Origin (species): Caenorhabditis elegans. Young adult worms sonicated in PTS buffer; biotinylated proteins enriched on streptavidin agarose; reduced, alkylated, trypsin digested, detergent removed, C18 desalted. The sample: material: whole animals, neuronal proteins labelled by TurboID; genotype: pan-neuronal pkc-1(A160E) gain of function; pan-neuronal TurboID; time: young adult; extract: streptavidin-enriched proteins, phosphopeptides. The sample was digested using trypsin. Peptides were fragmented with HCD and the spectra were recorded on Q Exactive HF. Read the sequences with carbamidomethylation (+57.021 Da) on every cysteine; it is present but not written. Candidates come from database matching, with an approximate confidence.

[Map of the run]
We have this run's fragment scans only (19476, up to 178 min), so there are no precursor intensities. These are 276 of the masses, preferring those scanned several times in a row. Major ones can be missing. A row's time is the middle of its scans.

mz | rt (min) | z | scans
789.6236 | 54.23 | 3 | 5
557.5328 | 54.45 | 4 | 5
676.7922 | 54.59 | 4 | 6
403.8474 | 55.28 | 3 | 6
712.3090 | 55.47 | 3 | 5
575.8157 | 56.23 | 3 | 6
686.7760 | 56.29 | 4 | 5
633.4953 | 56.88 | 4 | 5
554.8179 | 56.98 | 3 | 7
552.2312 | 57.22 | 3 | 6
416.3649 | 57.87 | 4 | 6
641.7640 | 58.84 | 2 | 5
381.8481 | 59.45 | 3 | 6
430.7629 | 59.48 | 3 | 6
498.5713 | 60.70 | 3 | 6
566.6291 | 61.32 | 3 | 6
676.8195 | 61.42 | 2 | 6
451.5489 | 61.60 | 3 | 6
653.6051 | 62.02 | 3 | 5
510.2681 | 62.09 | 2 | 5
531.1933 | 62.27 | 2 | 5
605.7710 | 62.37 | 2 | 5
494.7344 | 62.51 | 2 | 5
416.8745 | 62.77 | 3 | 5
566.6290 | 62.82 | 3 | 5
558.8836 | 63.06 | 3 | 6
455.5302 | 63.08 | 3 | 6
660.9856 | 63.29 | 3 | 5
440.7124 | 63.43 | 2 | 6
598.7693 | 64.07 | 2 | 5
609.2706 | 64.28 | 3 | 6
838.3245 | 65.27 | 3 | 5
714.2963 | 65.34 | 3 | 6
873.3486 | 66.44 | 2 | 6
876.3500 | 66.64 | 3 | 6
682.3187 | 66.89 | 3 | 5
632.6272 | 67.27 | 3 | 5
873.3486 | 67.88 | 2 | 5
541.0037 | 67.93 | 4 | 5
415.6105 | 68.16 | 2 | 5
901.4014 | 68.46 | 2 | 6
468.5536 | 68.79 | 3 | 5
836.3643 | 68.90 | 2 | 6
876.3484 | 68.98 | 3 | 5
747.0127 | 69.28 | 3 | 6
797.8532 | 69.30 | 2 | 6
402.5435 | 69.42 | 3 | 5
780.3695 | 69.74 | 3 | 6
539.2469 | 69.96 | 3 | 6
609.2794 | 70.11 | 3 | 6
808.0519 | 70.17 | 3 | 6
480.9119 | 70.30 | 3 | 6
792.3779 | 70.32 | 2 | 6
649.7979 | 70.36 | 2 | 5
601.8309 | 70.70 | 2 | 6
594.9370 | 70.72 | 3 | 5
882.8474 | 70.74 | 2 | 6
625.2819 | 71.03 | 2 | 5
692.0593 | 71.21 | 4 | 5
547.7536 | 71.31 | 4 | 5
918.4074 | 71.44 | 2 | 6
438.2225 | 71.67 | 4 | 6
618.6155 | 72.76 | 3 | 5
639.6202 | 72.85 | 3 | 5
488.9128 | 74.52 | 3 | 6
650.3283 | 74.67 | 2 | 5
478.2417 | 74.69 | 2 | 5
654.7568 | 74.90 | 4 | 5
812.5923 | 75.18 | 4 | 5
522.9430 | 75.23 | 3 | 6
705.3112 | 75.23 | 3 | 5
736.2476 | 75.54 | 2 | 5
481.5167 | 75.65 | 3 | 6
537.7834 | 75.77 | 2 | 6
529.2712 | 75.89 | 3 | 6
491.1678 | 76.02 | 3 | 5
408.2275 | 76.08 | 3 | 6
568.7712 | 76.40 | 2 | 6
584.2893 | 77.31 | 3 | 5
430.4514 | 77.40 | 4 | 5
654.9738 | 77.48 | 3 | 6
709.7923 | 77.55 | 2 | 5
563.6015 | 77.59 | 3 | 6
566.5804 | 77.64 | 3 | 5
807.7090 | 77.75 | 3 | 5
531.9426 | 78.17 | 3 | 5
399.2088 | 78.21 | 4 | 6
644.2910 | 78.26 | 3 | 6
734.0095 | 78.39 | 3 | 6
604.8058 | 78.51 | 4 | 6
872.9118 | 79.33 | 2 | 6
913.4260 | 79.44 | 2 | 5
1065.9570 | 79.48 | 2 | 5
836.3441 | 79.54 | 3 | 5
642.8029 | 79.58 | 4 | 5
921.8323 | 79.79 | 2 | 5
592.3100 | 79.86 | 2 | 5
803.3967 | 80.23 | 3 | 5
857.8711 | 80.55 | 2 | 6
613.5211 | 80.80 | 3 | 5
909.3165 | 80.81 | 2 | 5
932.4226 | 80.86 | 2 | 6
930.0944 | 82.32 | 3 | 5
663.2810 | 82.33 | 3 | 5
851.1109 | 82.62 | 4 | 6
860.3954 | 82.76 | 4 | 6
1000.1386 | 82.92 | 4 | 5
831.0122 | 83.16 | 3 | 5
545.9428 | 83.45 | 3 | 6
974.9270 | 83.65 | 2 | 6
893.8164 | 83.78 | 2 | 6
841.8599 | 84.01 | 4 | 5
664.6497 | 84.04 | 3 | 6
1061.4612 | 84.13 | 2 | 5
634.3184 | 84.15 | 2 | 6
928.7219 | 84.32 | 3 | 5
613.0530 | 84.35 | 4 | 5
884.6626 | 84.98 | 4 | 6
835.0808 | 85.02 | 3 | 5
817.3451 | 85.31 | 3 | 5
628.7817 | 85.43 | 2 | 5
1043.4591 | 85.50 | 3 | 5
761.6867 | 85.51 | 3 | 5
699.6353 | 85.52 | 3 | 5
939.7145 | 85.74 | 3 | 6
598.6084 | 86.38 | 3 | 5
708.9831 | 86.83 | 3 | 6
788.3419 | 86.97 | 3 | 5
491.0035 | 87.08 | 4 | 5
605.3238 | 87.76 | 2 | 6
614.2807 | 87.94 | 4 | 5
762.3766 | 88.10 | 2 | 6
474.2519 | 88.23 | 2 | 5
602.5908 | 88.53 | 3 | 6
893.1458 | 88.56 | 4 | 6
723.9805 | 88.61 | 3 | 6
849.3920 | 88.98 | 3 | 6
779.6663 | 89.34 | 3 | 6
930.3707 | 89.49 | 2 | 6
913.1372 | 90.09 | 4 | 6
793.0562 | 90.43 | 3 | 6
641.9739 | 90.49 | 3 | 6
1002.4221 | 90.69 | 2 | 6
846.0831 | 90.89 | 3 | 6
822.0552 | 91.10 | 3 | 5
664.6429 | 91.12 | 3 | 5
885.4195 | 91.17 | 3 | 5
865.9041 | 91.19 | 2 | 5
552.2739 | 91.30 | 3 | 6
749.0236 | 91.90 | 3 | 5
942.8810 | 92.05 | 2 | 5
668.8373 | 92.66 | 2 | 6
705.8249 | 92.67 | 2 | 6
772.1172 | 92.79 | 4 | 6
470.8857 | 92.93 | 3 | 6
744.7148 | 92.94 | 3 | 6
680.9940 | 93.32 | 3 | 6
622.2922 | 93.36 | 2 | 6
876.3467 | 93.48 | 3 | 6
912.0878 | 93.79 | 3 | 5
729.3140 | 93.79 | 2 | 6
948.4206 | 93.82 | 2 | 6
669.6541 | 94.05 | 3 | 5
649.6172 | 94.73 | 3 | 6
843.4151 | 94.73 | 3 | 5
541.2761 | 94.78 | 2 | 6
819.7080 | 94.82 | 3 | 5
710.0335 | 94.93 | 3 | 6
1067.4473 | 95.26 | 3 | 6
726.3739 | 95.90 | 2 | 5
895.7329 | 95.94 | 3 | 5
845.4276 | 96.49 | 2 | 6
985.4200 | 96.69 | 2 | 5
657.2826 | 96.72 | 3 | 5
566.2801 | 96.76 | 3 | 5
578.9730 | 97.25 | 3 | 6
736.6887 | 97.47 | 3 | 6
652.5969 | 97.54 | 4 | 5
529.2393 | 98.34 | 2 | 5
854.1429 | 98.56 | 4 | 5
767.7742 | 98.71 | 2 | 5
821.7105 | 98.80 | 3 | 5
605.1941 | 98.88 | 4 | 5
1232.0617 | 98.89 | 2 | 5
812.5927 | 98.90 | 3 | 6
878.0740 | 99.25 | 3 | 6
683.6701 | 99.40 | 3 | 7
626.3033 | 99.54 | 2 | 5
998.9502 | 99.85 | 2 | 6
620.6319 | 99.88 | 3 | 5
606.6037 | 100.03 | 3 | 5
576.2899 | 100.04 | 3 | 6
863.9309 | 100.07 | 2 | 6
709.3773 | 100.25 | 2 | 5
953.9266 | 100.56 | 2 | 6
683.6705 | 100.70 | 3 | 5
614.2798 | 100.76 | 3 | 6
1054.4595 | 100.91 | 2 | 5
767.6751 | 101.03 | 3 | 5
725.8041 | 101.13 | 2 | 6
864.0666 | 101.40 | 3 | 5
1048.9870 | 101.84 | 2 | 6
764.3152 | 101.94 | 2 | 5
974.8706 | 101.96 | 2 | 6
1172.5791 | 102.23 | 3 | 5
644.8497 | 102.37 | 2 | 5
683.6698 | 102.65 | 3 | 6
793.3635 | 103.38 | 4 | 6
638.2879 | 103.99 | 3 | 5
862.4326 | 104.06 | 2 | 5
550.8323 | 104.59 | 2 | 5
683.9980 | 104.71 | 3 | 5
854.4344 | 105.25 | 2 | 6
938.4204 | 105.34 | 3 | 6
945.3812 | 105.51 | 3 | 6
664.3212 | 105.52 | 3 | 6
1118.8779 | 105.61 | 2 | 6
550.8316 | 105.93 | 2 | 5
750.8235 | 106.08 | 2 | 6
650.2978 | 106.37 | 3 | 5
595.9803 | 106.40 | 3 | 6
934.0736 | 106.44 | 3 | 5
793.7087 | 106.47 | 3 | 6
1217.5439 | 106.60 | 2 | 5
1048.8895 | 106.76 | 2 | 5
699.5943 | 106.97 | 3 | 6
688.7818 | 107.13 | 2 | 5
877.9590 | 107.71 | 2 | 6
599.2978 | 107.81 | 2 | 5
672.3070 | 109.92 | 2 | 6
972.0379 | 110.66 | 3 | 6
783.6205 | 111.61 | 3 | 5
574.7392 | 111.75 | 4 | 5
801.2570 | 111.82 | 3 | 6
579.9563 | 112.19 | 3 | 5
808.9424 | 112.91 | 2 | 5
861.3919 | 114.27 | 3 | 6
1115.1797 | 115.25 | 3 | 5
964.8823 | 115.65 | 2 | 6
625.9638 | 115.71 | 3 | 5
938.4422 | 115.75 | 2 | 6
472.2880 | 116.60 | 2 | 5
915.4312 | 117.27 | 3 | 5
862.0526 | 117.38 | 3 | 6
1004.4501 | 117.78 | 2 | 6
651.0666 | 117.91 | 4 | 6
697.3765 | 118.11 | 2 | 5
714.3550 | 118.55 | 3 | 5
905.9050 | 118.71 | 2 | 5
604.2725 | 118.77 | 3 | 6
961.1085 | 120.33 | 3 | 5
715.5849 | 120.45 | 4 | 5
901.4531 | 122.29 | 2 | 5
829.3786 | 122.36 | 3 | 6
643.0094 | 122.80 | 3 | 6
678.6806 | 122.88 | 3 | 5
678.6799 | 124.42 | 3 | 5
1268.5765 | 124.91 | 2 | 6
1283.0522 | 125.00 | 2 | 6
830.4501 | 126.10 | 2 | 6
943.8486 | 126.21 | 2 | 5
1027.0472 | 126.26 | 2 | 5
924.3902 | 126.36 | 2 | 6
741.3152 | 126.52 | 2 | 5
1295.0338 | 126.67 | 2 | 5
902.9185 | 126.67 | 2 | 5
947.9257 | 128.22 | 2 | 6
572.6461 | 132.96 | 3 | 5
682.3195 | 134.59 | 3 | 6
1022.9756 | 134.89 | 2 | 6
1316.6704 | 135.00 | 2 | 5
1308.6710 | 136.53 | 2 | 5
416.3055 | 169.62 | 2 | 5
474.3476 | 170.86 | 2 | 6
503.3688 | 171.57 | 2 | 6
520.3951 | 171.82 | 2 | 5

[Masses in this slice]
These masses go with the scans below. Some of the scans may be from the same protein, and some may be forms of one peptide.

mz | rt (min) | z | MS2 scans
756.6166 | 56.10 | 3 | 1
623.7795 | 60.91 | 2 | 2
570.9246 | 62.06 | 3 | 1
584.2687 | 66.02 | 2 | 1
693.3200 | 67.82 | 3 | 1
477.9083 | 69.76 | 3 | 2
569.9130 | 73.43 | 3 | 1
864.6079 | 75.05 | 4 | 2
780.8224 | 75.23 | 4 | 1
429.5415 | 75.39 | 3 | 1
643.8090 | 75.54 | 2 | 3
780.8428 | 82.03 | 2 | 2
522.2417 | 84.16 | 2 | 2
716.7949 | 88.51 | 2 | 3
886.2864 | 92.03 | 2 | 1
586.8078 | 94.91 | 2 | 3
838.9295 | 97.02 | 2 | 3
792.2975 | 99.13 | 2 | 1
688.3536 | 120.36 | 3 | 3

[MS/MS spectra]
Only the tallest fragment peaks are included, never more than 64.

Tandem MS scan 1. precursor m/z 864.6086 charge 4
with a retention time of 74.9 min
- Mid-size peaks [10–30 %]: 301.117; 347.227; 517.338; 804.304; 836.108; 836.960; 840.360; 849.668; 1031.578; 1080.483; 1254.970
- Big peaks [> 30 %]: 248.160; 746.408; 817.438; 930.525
Plausible peptides: unidentified

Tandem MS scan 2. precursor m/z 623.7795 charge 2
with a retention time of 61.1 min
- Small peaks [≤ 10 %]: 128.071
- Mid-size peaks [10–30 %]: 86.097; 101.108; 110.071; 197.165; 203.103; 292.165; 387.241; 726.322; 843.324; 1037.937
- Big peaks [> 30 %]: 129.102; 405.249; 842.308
Plausible peptides: {"KYIPCSS[Phospho]PSK": 0.30, "KYIPCSSPS[Phospho]K": 0.15, "KYIPCS[Phospho]SPSK": 0.15}
From: HAP1 N-terminal domain-containing protein (trak-1, P91503), if the peptide is right
Fragment assignments (top candidate): 86.097 (immonium L/I), 101.108 (a1+), 129.102 (y1-H2O+), 292.165 (b2+), 387.241 (b3-H2O+), 405.249 (b3+), 842.308 (y7+)

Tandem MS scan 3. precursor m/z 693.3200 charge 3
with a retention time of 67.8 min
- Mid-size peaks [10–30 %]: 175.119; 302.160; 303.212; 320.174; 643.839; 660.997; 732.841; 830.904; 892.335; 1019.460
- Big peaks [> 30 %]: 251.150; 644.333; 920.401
Plausible peptides: {"HLS[Phospho]PVSEKTVDDEEEKR": 0.99}
From: Mitotic checkpoint serine/threonine-protein kinase bub-1 (bub-1, Q21776)
Fragment assignments: 175.119 (y1+), 251.150 (b2+), 302.160 (b6-H3PO4++), 303.212 (y2+), 320.174 (b3-H3PO4+), 732.841 (y12++), 830.904 (y14++), 920.401 (y7+), 1019.460 (y8+)

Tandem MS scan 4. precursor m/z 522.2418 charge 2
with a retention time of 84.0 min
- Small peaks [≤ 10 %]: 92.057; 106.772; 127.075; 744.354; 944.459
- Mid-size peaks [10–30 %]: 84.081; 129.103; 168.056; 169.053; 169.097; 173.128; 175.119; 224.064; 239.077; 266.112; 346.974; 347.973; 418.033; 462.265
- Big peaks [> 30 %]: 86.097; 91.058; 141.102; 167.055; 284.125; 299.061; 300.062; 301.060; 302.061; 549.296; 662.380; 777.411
Plausible peptides: {"S[Phospho]VDLSSISR": 0.99}
From: Uncharacterized protein (CELE_ZK1058.9, C9IY21)
Fragment assignments: 86.097 (immonium L/I), 169.097 (b2-H3PO4+), 175.119 (y1+), 239.077 (a2+), 284.125 (b3-H3PO4+), 462.265 (y4+), 549.296 (y5+), 662.380 (y6+), 777.411 (y7+)

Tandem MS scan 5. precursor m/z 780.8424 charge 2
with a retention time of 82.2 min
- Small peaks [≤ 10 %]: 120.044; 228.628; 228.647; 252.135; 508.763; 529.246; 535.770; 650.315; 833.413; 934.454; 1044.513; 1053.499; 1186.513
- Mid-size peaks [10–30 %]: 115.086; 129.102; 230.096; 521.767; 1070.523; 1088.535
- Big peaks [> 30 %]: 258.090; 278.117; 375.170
Plausible peptides: {"KYGINQETT[Phospho]APCV": 0.85}
From: Caveolin-1 (cav-1, Q94051)
Fragment assignments: 230.096 (internal PC-CO), 258.090 (internal PC), 278.117 (y2+), 375.170 (y3+), 529.246 (y5-H3PO4+), 833.413 (b7+), 934.454 (b8+), 1088.535 (b10-H3PO4+), 1186.513 (b10+)

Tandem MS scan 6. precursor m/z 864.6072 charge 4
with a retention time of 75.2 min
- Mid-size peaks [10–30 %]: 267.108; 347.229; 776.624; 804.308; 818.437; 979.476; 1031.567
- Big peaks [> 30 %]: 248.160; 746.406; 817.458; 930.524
Plausible peptides: unidentified

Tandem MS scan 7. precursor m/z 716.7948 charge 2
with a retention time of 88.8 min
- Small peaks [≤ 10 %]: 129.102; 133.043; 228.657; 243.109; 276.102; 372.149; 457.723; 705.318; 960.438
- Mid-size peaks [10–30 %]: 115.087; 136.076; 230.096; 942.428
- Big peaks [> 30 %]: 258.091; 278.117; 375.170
Plausible peptides: {"YGINQETT[Phospho]APCV": 0.45, "YGINQET[Phospho]TAPCV": 0.45}
From: Caveolin-1 (cav-1, Q94051)
Fragment assignments (top candidate): 133.043 (immonium C(cam)), 136.076 (immonium Y), 230.096 (internal PC-CO), 243.109 (internal NQ), 258.091 (internal PC), 278.117 (y2+), 372.149 (internal NQE), 375.170 (y3+), 705.318 (b6+), 960.438 (b9-H3PO4+)

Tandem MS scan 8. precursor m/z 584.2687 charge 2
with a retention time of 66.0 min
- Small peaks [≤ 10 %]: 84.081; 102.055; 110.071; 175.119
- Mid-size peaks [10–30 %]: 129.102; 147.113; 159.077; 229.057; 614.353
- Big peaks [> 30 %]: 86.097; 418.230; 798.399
Plausible peptides: {"TGIDS[Phospho]PVPSSK": 0.99}
From: TRP homologous cation channel protein (spe-41, G5EF09)
Fragment assignments: 84.081 (immonium K-NH3), 86.097 (immonium L/I), 129.102 (y1-H2O+), 147.113 (y1+), 159.077 (b2+), 418.230 (y4+), 614.353 (y6+), 798.399 (y8-H3PO4+)

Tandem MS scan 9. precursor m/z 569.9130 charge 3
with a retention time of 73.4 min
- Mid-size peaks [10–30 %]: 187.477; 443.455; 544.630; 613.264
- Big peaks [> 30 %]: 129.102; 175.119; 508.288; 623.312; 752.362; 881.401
Plausible peptides: {"SSKSNS[Phospho]GVEEDSFVR": 0.25, "SSKS[Phospho]NSGVEEDSFVR": 0.20, "S[Phospho]SKSNSGVEEDSFVR": 0.20, "SS[Phospho]KSNSGVEEDSFVR": 0.20}
From: DUF389 domain membrane protein (CELE_K06A5.2, O44551)
Fragment assignments (top candidate): 175.119 (y1+), 508.288 (y4+), 623.312 (y5+), 752.362 (y6+), 881.401 (y7+)

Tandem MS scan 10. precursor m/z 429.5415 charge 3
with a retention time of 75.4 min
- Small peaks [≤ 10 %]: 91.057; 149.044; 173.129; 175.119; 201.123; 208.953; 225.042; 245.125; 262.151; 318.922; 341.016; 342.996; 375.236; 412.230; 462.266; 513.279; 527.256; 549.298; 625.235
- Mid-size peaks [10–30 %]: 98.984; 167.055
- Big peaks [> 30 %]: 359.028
Compared with scan 4, the neutral mass is about 243.13 Da heavier. Recurring here: scan 4's y1+, y4+ and y5+.
Plausible peptides: {"S[Phospho]RSVDLSSISR": 0.50, "SRS[Phospho]VDLSSISR": 0.45}
From: Uncharacterized protein (CELE_ZK1058.9, C9IY21)
Fragment assignments (top candidate): 175.119 (y1+), 245.125 (y2-NH3+), 262.151 (y2+), 375.236 (y3+), 412.230 (b4-H3PO4+), 462.266 (y4+), 527.256 (b5-H3PO4+), 549.298 (y5+), 625.235 (b5+)

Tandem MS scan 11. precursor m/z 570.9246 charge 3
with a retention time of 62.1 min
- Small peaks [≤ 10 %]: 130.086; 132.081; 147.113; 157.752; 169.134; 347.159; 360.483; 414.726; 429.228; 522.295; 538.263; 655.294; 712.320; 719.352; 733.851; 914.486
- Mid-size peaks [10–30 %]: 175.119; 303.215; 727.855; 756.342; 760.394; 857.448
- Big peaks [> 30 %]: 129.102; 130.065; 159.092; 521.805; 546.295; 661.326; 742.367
Plausible peptides: {"WS[Phospho]RENTPVDNEKR": 0.70, "WSRENT[Phospho]PVDNEKR": 0.25}
From: Uncharacterized protein (CELE_ZK1058.9, C9IY21)
Fragment assignments (top candidate): 159.092 (immonium W), 175.119 (y1+), 303.215 (y2+), 429.228 (y7++), 538.263 (precursor-H3PO4+++), 546.295 (y4+), 655.294 (b5-H3PO4+), 661.326 (y5+), 756.342 (b6-H3PO4+), 760.394 (y6+), 857.448 (y7+)

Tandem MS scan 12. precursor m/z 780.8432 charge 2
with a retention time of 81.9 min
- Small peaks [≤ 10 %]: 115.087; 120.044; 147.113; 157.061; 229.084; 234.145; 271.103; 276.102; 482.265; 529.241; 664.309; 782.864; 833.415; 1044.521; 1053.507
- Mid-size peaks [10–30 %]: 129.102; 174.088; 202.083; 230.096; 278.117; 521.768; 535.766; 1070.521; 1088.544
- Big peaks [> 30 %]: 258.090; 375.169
Same precursor as scan 5 and at about the same time. The peaks in common include that scan's b7+, y2+ and y3+.
Plausible peptides: {"KYGINQETT[Phospho]APCV": 0.60, "KYGINQET[Phospho]TAPCV": 0.25}
From: Caveolin-1 (cav-1, Q94051)
Fragment assignments (top candidate): 278.117 (y2+), 375.169 (y3+), 529.241 (y5-H3PO4+), 833.415 (b7+), 1088.544 (b10-H3PO4+)

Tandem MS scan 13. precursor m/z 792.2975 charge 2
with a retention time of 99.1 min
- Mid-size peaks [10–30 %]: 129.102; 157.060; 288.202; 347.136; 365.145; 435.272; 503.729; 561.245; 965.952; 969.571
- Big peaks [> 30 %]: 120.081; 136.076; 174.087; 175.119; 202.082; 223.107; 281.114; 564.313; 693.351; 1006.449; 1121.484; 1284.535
Plausible peptides: {"NSYDS[Phospho]DEEEFLR": 0.99}
From: X chromosome NonDisjunction factor (xnd-1, O45134)
Fragment assignments: 120.081 (immonium F), 136.076 (immonium Y), 174.087 (a2+), 175.119 (y1+), 202.082 (b2+), 288.202 (y2+), 347.136 (b3-H2O+), 365.145 (b3+), 435.272 (y3+), 503.729 (y8-H3PO4++), 561.245 (y9-H3PO4++), 564.313 (y4+), 693.351 (y5+), 1006.449 (y8-H3PO4+), 1121.484 (y9-H3PO4+), 1284.535 (y10-H3PO4+)

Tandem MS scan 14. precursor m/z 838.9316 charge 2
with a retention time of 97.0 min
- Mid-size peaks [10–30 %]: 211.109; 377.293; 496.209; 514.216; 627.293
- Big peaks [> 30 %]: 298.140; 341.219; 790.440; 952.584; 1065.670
Plausible peptides: {"[Acetyl]-S[Phospho]VSSELPTVVSKPPK": 0.50, "[Acetyl]-SVS[Phospho]SELPTVVSKPPK": 0.40}
From: PLD phosphodiesterase domain-containing protein (CELE_E04F6.4, Q19056)
Fragment assignments (top candidate): 211.109 (b2-H3PO4+), 298.140 (b3-H3PO4+), 341.219 (y3+), 514.216 (b5-H3PO4+), 627.293 (b6-H3PO4+), 952.584 (y9+), 1065.670 (y10+)

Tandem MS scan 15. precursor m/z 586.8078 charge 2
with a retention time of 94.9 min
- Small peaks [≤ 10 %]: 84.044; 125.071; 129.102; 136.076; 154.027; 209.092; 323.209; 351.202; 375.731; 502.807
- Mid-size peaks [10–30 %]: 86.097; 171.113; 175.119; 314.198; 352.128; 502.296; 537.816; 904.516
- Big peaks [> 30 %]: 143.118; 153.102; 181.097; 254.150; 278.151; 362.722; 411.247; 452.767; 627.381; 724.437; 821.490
Plausible peptides: {"AVT[Phospho]PPPILER": 0.99}
From: X chromosome NonDisjunction factor (xnd-1, O45134)
Fragment assignments: 84.044 (immonium E-H2O), 86.097 (immonium L/I), 143.118 (a2+), 153.102 (b2-H2O+), 171.113 (b2+), 175.119 (y1+), 254.150 (b3-H3PO4+), 314.198 (y5++), 351.202 (b4-H3PO4+), 352.128 (b3+), 362.722 (y6++), 411.247 (y7++), 452.767 (y8-H3PO4++), 502.296 (y9-H3PO4++), 537.816 (precursor-H3PO4++), 627.381 (y5+), 724.437 (y6+), 821.490 (y7+), 904.516 (y8-H3PO4+)

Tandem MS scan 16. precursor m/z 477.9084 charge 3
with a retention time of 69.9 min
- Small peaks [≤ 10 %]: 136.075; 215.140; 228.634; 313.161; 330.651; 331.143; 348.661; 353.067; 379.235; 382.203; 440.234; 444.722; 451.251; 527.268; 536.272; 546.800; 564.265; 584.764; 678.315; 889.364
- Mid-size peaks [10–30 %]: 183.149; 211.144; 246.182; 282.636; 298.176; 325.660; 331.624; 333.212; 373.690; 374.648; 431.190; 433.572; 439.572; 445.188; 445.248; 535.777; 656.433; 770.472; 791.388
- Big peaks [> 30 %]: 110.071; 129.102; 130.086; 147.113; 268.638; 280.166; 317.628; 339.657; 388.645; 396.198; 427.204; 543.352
Plausible peptides: {"RS[Phospho]SNHNLPLSVK": 0.50, "RSS[Phospho]NHNLPLSVK": 0.50}
From: E3 ubiquitin-protein ligase ubr-1 (ubr-1, P91133)
Fragment assignments (top candidate): 110.071 (immonium H), 129.102 (y1-H2O+), 130.086 (y1-NH3+), 147.113 (y1+), 183.149 (internal LP-CO), 211.144 (internal LP), 215.140 (y4-NH3++), 246.182 (y2+), 280.166 (internal PLS-H2O), 282.636 (b5-H3PO4++), 298.176 (internal PLS), 313.161 (b3-H3PO4+), 331.624 (b5++), 333.212 (y3+), 339.657 (b6-H3PO4++), 388.645 (b6++), 396.198 (b7-H3PO4++), 427.204 (b4-H3PO4+), 444.722 (b8-H3PO4++), 445.188 (b7++), 445.248 (precursor-H3PO4+++), 543.352 (y5+), 564.265 (b5-H3PO4+), 584.764 (b10-H2O++), 656.433 (y6+), 678.315 (b6-H3PO4+), 770.472 (y7+), 791.388 (b7-H3PO4+), 889.364 (b7+)

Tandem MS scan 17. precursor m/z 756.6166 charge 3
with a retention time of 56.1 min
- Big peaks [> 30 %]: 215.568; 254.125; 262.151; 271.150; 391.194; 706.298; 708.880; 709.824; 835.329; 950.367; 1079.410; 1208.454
Plausible peptides: {"NRPKS[Phospho]TS[Phospho]EEEDEGEEESR": 0.40, "NRPKS[Phospho]T[Phospho]SEEEDEGEEESR": 0.25, "NRPKST[Phospho]S[Phospho]EEEDEGEEESR": 0.25}
From: Resistance to inhibitors of cholinesterase protein 3 (ric-3, Q22472)
Fragment assignments (top candidate): 254.125 (b2-NH3+), 262.151 (y2+), 271.150 (b2+), 391.194 (y3+), 706.298 (y6+), 950.367 (y8+), 1079.410 (y9+), 1208.454 (y10+)

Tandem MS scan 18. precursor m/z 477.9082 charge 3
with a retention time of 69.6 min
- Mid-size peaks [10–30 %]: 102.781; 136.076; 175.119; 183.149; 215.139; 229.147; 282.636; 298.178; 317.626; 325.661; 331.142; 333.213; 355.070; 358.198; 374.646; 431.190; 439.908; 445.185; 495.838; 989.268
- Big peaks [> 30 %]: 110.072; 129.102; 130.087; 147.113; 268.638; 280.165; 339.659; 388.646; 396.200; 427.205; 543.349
Plausible peptides: {"RSS[Phospho]NHNLPLSVK": 0.50, "RS[Phospho]SNHNLPLSVK": 0.50}
From: E3 ubiquitin-protein ligase ubr-1 (ubr-1, P91133)
Fragment assignments (top candidate): 110.072 (immonium H), 129.102 (y1-H2O+), 130.087 (y1-NH3+), 147.113 (y1+), 215.139 (y4-NH3++), 280.165 (internal PLS-H2O), 282.636 (b5-H3PO4++), 298.178 (internal PLS), 333.213 (y3+), 339.659 (b6-H3PO4++), 388.646 (b6++), 396.200 (b7-H3PO4++), 427.205 (b4-H3PO4+), 445.185 (b7++), 543.349 (y5+)

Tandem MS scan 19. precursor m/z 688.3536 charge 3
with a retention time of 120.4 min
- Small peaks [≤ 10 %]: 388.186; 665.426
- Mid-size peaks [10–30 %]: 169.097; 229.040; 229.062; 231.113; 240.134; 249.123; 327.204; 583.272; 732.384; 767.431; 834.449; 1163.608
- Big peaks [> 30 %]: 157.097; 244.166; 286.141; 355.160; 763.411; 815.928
Plausible peptides: {"GVEFPAADLDTLAPIKT[Phospho]PK": 0.90}
From: TOM1-like protein 2 (tmyb-1, Q95QX5)
Fragment assignments: 157.097 (b2+), 169.097 (internal PA), 240.134 (internal PAA), 244.166 (y2+), 286.141 (b3+), 327.204 (y3-H3PO4+), 355.160 (internal PAAD), 583.272 (internal PAADLD), 763.411 (y6+), 815.928 (y15++), 834.449 (y7+), 1163.608 (y10+)

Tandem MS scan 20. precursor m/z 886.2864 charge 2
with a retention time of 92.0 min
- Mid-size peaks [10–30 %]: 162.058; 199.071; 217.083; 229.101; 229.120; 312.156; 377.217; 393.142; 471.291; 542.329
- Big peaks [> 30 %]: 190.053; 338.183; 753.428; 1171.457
Plausible peptides: {"[Acetyl]-M[Oxidation]ES[Phospho]DPDEDFDDYR": 0.90}
From: Ras-related GTP-binding protein C (ragc-1, G5EGB3)
Fragment assignments: 162.058 (a1+), 190.053 (b1+), 338.183 (y2+), 1171.457 (y9+)

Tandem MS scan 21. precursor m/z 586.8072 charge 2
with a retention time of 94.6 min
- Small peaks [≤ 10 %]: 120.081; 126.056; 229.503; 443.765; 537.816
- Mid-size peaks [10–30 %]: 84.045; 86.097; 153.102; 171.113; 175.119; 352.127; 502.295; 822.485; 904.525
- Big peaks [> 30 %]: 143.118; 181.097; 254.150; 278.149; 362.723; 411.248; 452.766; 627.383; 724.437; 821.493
The same precursor as scan 15 and at about the same time. Shared peaks include that scan's b2+, b3+, y1+, y5+, y6+, y6++, y7+ and y7++.
Plausible peptides: {"AVT[Phospho]PPPILER": 0.99}
From: X chromosome NonDisjunction factor (xnd-1, O45134)
Fragment assignments: 84.045 (immonium E-H2O), 86.097 (immonium L/I), 143.118 (a2+), 153.102 (b2-H2O+), 171.113 (b2+), 175.119 (y1+), 254.150 (b3-H3PO4+), 352.127 (b3+), 362.723 (y6++), 411.248 (y7++), 452.766 (y8-H3PO4++), 537.816 (precursor-H3PO4++), 627.383 (y5+), 724.437 (y6+), 821.493 (y7+), 904.525 (y8-H3PO4+)

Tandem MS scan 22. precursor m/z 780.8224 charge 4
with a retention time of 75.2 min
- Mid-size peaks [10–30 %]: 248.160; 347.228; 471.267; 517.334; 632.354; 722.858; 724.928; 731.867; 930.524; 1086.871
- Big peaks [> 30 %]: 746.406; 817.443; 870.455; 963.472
Plausible peptides: {"KDSES[Phospho]SCSSDGSHTHEDYTLANDAVVTK": 0.10, "KDSESSCSS[Phospho]DGSHTHEDYTLANDAVVTK": 0.10, "KDSESSCS[Phospho]SDGSHTHEDYTLANDAVVTK": 0.10, "KDSESS[Phospho]CSSDGSHTHEDYTLANDAVVTK": 0.10}
From: Peptidase M24 domain-containing protein (CELE_W08E12.7, Q9N5B3), if the peptide is right
Fragment assignments (top candidate): 248.160 (y2+), 347.228 (y3+), 517.334 (y5+), 632.354 (y6+), 746.406 (y7+), 817.443 (y8+), 930.524 (y9+), 1086.871 (b19-H2O++)

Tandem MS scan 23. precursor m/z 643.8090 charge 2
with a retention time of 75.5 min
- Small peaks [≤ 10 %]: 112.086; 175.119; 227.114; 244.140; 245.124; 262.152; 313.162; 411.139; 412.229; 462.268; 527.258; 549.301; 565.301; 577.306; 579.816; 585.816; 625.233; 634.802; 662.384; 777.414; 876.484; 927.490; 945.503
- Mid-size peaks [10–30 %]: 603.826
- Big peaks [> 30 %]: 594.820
Relative to scan 4, this peptide measures about 243.13 Da heavier. The peaks in common include scan 4's y1+, y4+, y5+, y6+ and y7+.
Plausible peptides: {"SRS[Phospho]VDLSSISR": 0.98}
From: Uncharacterized protein (CELE_ZK1058.9, C9IY21)
Fragment assignments: 112.086 (immonium R-NH3), 175.119 (y1+), 227.114 (b2-NH3+), 244.140 (b2+), 245.124 (y2-NH3+), 262.152 (y2+), 313.162 (b3-H3PO4+), 411.139 (b3+), 412.229 (b4-H3PO4+), 462.268 (y4+), 527.258 (b5-H3PO4+), 549.301 (y5+), 594.820 (precursor-H3PO4++), 625.233 (b5+), 634.802 (precursor-H2O++), 662.384 (y6+), 777.414 (y7+), 876.484 (y8+), 927.490 (b9-H3PO4+), 945.503 (y9-H3PO4+)

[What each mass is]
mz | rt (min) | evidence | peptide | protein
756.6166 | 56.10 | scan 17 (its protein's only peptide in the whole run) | NRPKS[Phospho]TS[Phospho]EEEDEGEEESR (site uncertain) | ric-3 (rests on one peptide)
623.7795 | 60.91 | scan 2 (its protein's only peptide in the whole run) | KYIPCSS[Phospho]PSK (only a guess) | trak-1, if the peptide is right (rests on one peptide)
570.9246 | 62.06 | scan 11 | WS[Phospho]RENTPVDNEKR (site uncertain) | Uncharacterized protein (C9IY21)
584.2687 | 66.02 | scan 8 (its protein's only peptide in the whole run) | TGIDS[Phospho]PVPSSK | spe-41 (rests on one peptide)
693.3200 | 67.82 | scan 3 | HLS[Phospho]PVSEKTVDDEEEKR | bub-1
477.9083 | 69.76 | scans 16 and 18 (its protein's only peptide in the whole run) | RSS[Phospho]NHNLPLSVK (site uncertain) | ubr-1 (rests on one peptide)
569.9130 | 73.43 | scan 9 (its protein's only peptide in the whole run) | SSKSNS[Phospho]GVEEDSFVR (site uncertain) | DUF389 domain membrane protein (O44551) (rests on one peptide)
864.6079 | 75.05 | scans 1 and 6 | unknown | -
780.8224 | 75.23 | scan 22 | KDSES[Phospho]SCSSDGSHTHEDYTLANDAVVTK (only a guess) | Peptidase M24 domain-containing protein (Q9N5B3), if the peptide is right
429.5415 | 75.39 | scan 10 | S[Phospho]RSVDLSSISR (site uncertain) | Uncharacterized protein (C9IY21)
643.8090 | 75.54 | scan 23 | SRS[Phospho]VDLSSISR | Uncharacterized protein (C9IY21)
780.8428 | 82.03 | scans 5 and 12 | KYGINQETT[Phospho]APCV | cav-1
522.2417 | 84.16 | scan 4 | S[Phospho]VDLSSISR | Uncharacterized protein (C9IY21)
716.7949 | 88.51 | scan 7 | YGINQETT[Phospho]APCV (site uncertain) | cav-1
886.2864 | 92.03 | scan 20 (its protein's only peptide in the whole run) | [Acetyl]-M[Oxidation]ES[Phospho]DPDEDFDDYR | ragc-1 (rests on one peptide)
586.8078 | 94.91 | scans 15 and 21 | AVT[Phospho]PPPILER | xnd-1
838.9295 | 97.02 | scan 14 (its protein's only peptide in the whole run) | [Acetyl]-S[Phospho]VSSELPTVVSKPPK (site uncertain) | PLD phosphodiesterase domain-containing protein (Q19056) (rests on one peptide)
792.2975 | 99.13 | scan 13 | NSYDS[Phospho]DEEEFLR | xnd-1
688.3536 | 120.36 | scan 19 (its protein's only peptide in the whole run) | GVEFPAADLDTLAPIKT[Phospho]PK | tmyb-1 (rests on one peptide)

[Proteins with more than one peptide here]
- Scans 4, 10, 11 and 23: 3 peptides of Uncharacterized protein (CELE_ZK1058.9, C9IY21). These scans cover residues 100-110 and 117-129 of its 312 residues.
- Scans 5, 7 and 12: 2 peptides of Caveolin-1 (cav-1, Q94051). These scans cover residues 223-235 of its 235 residues.
- Scans 13, 15 and 21: 2 peptides of X chromosome NonDisjunction factor (xnd-1, O45134). These scans cover residues 223-234 and 240-249 of its 702 residues.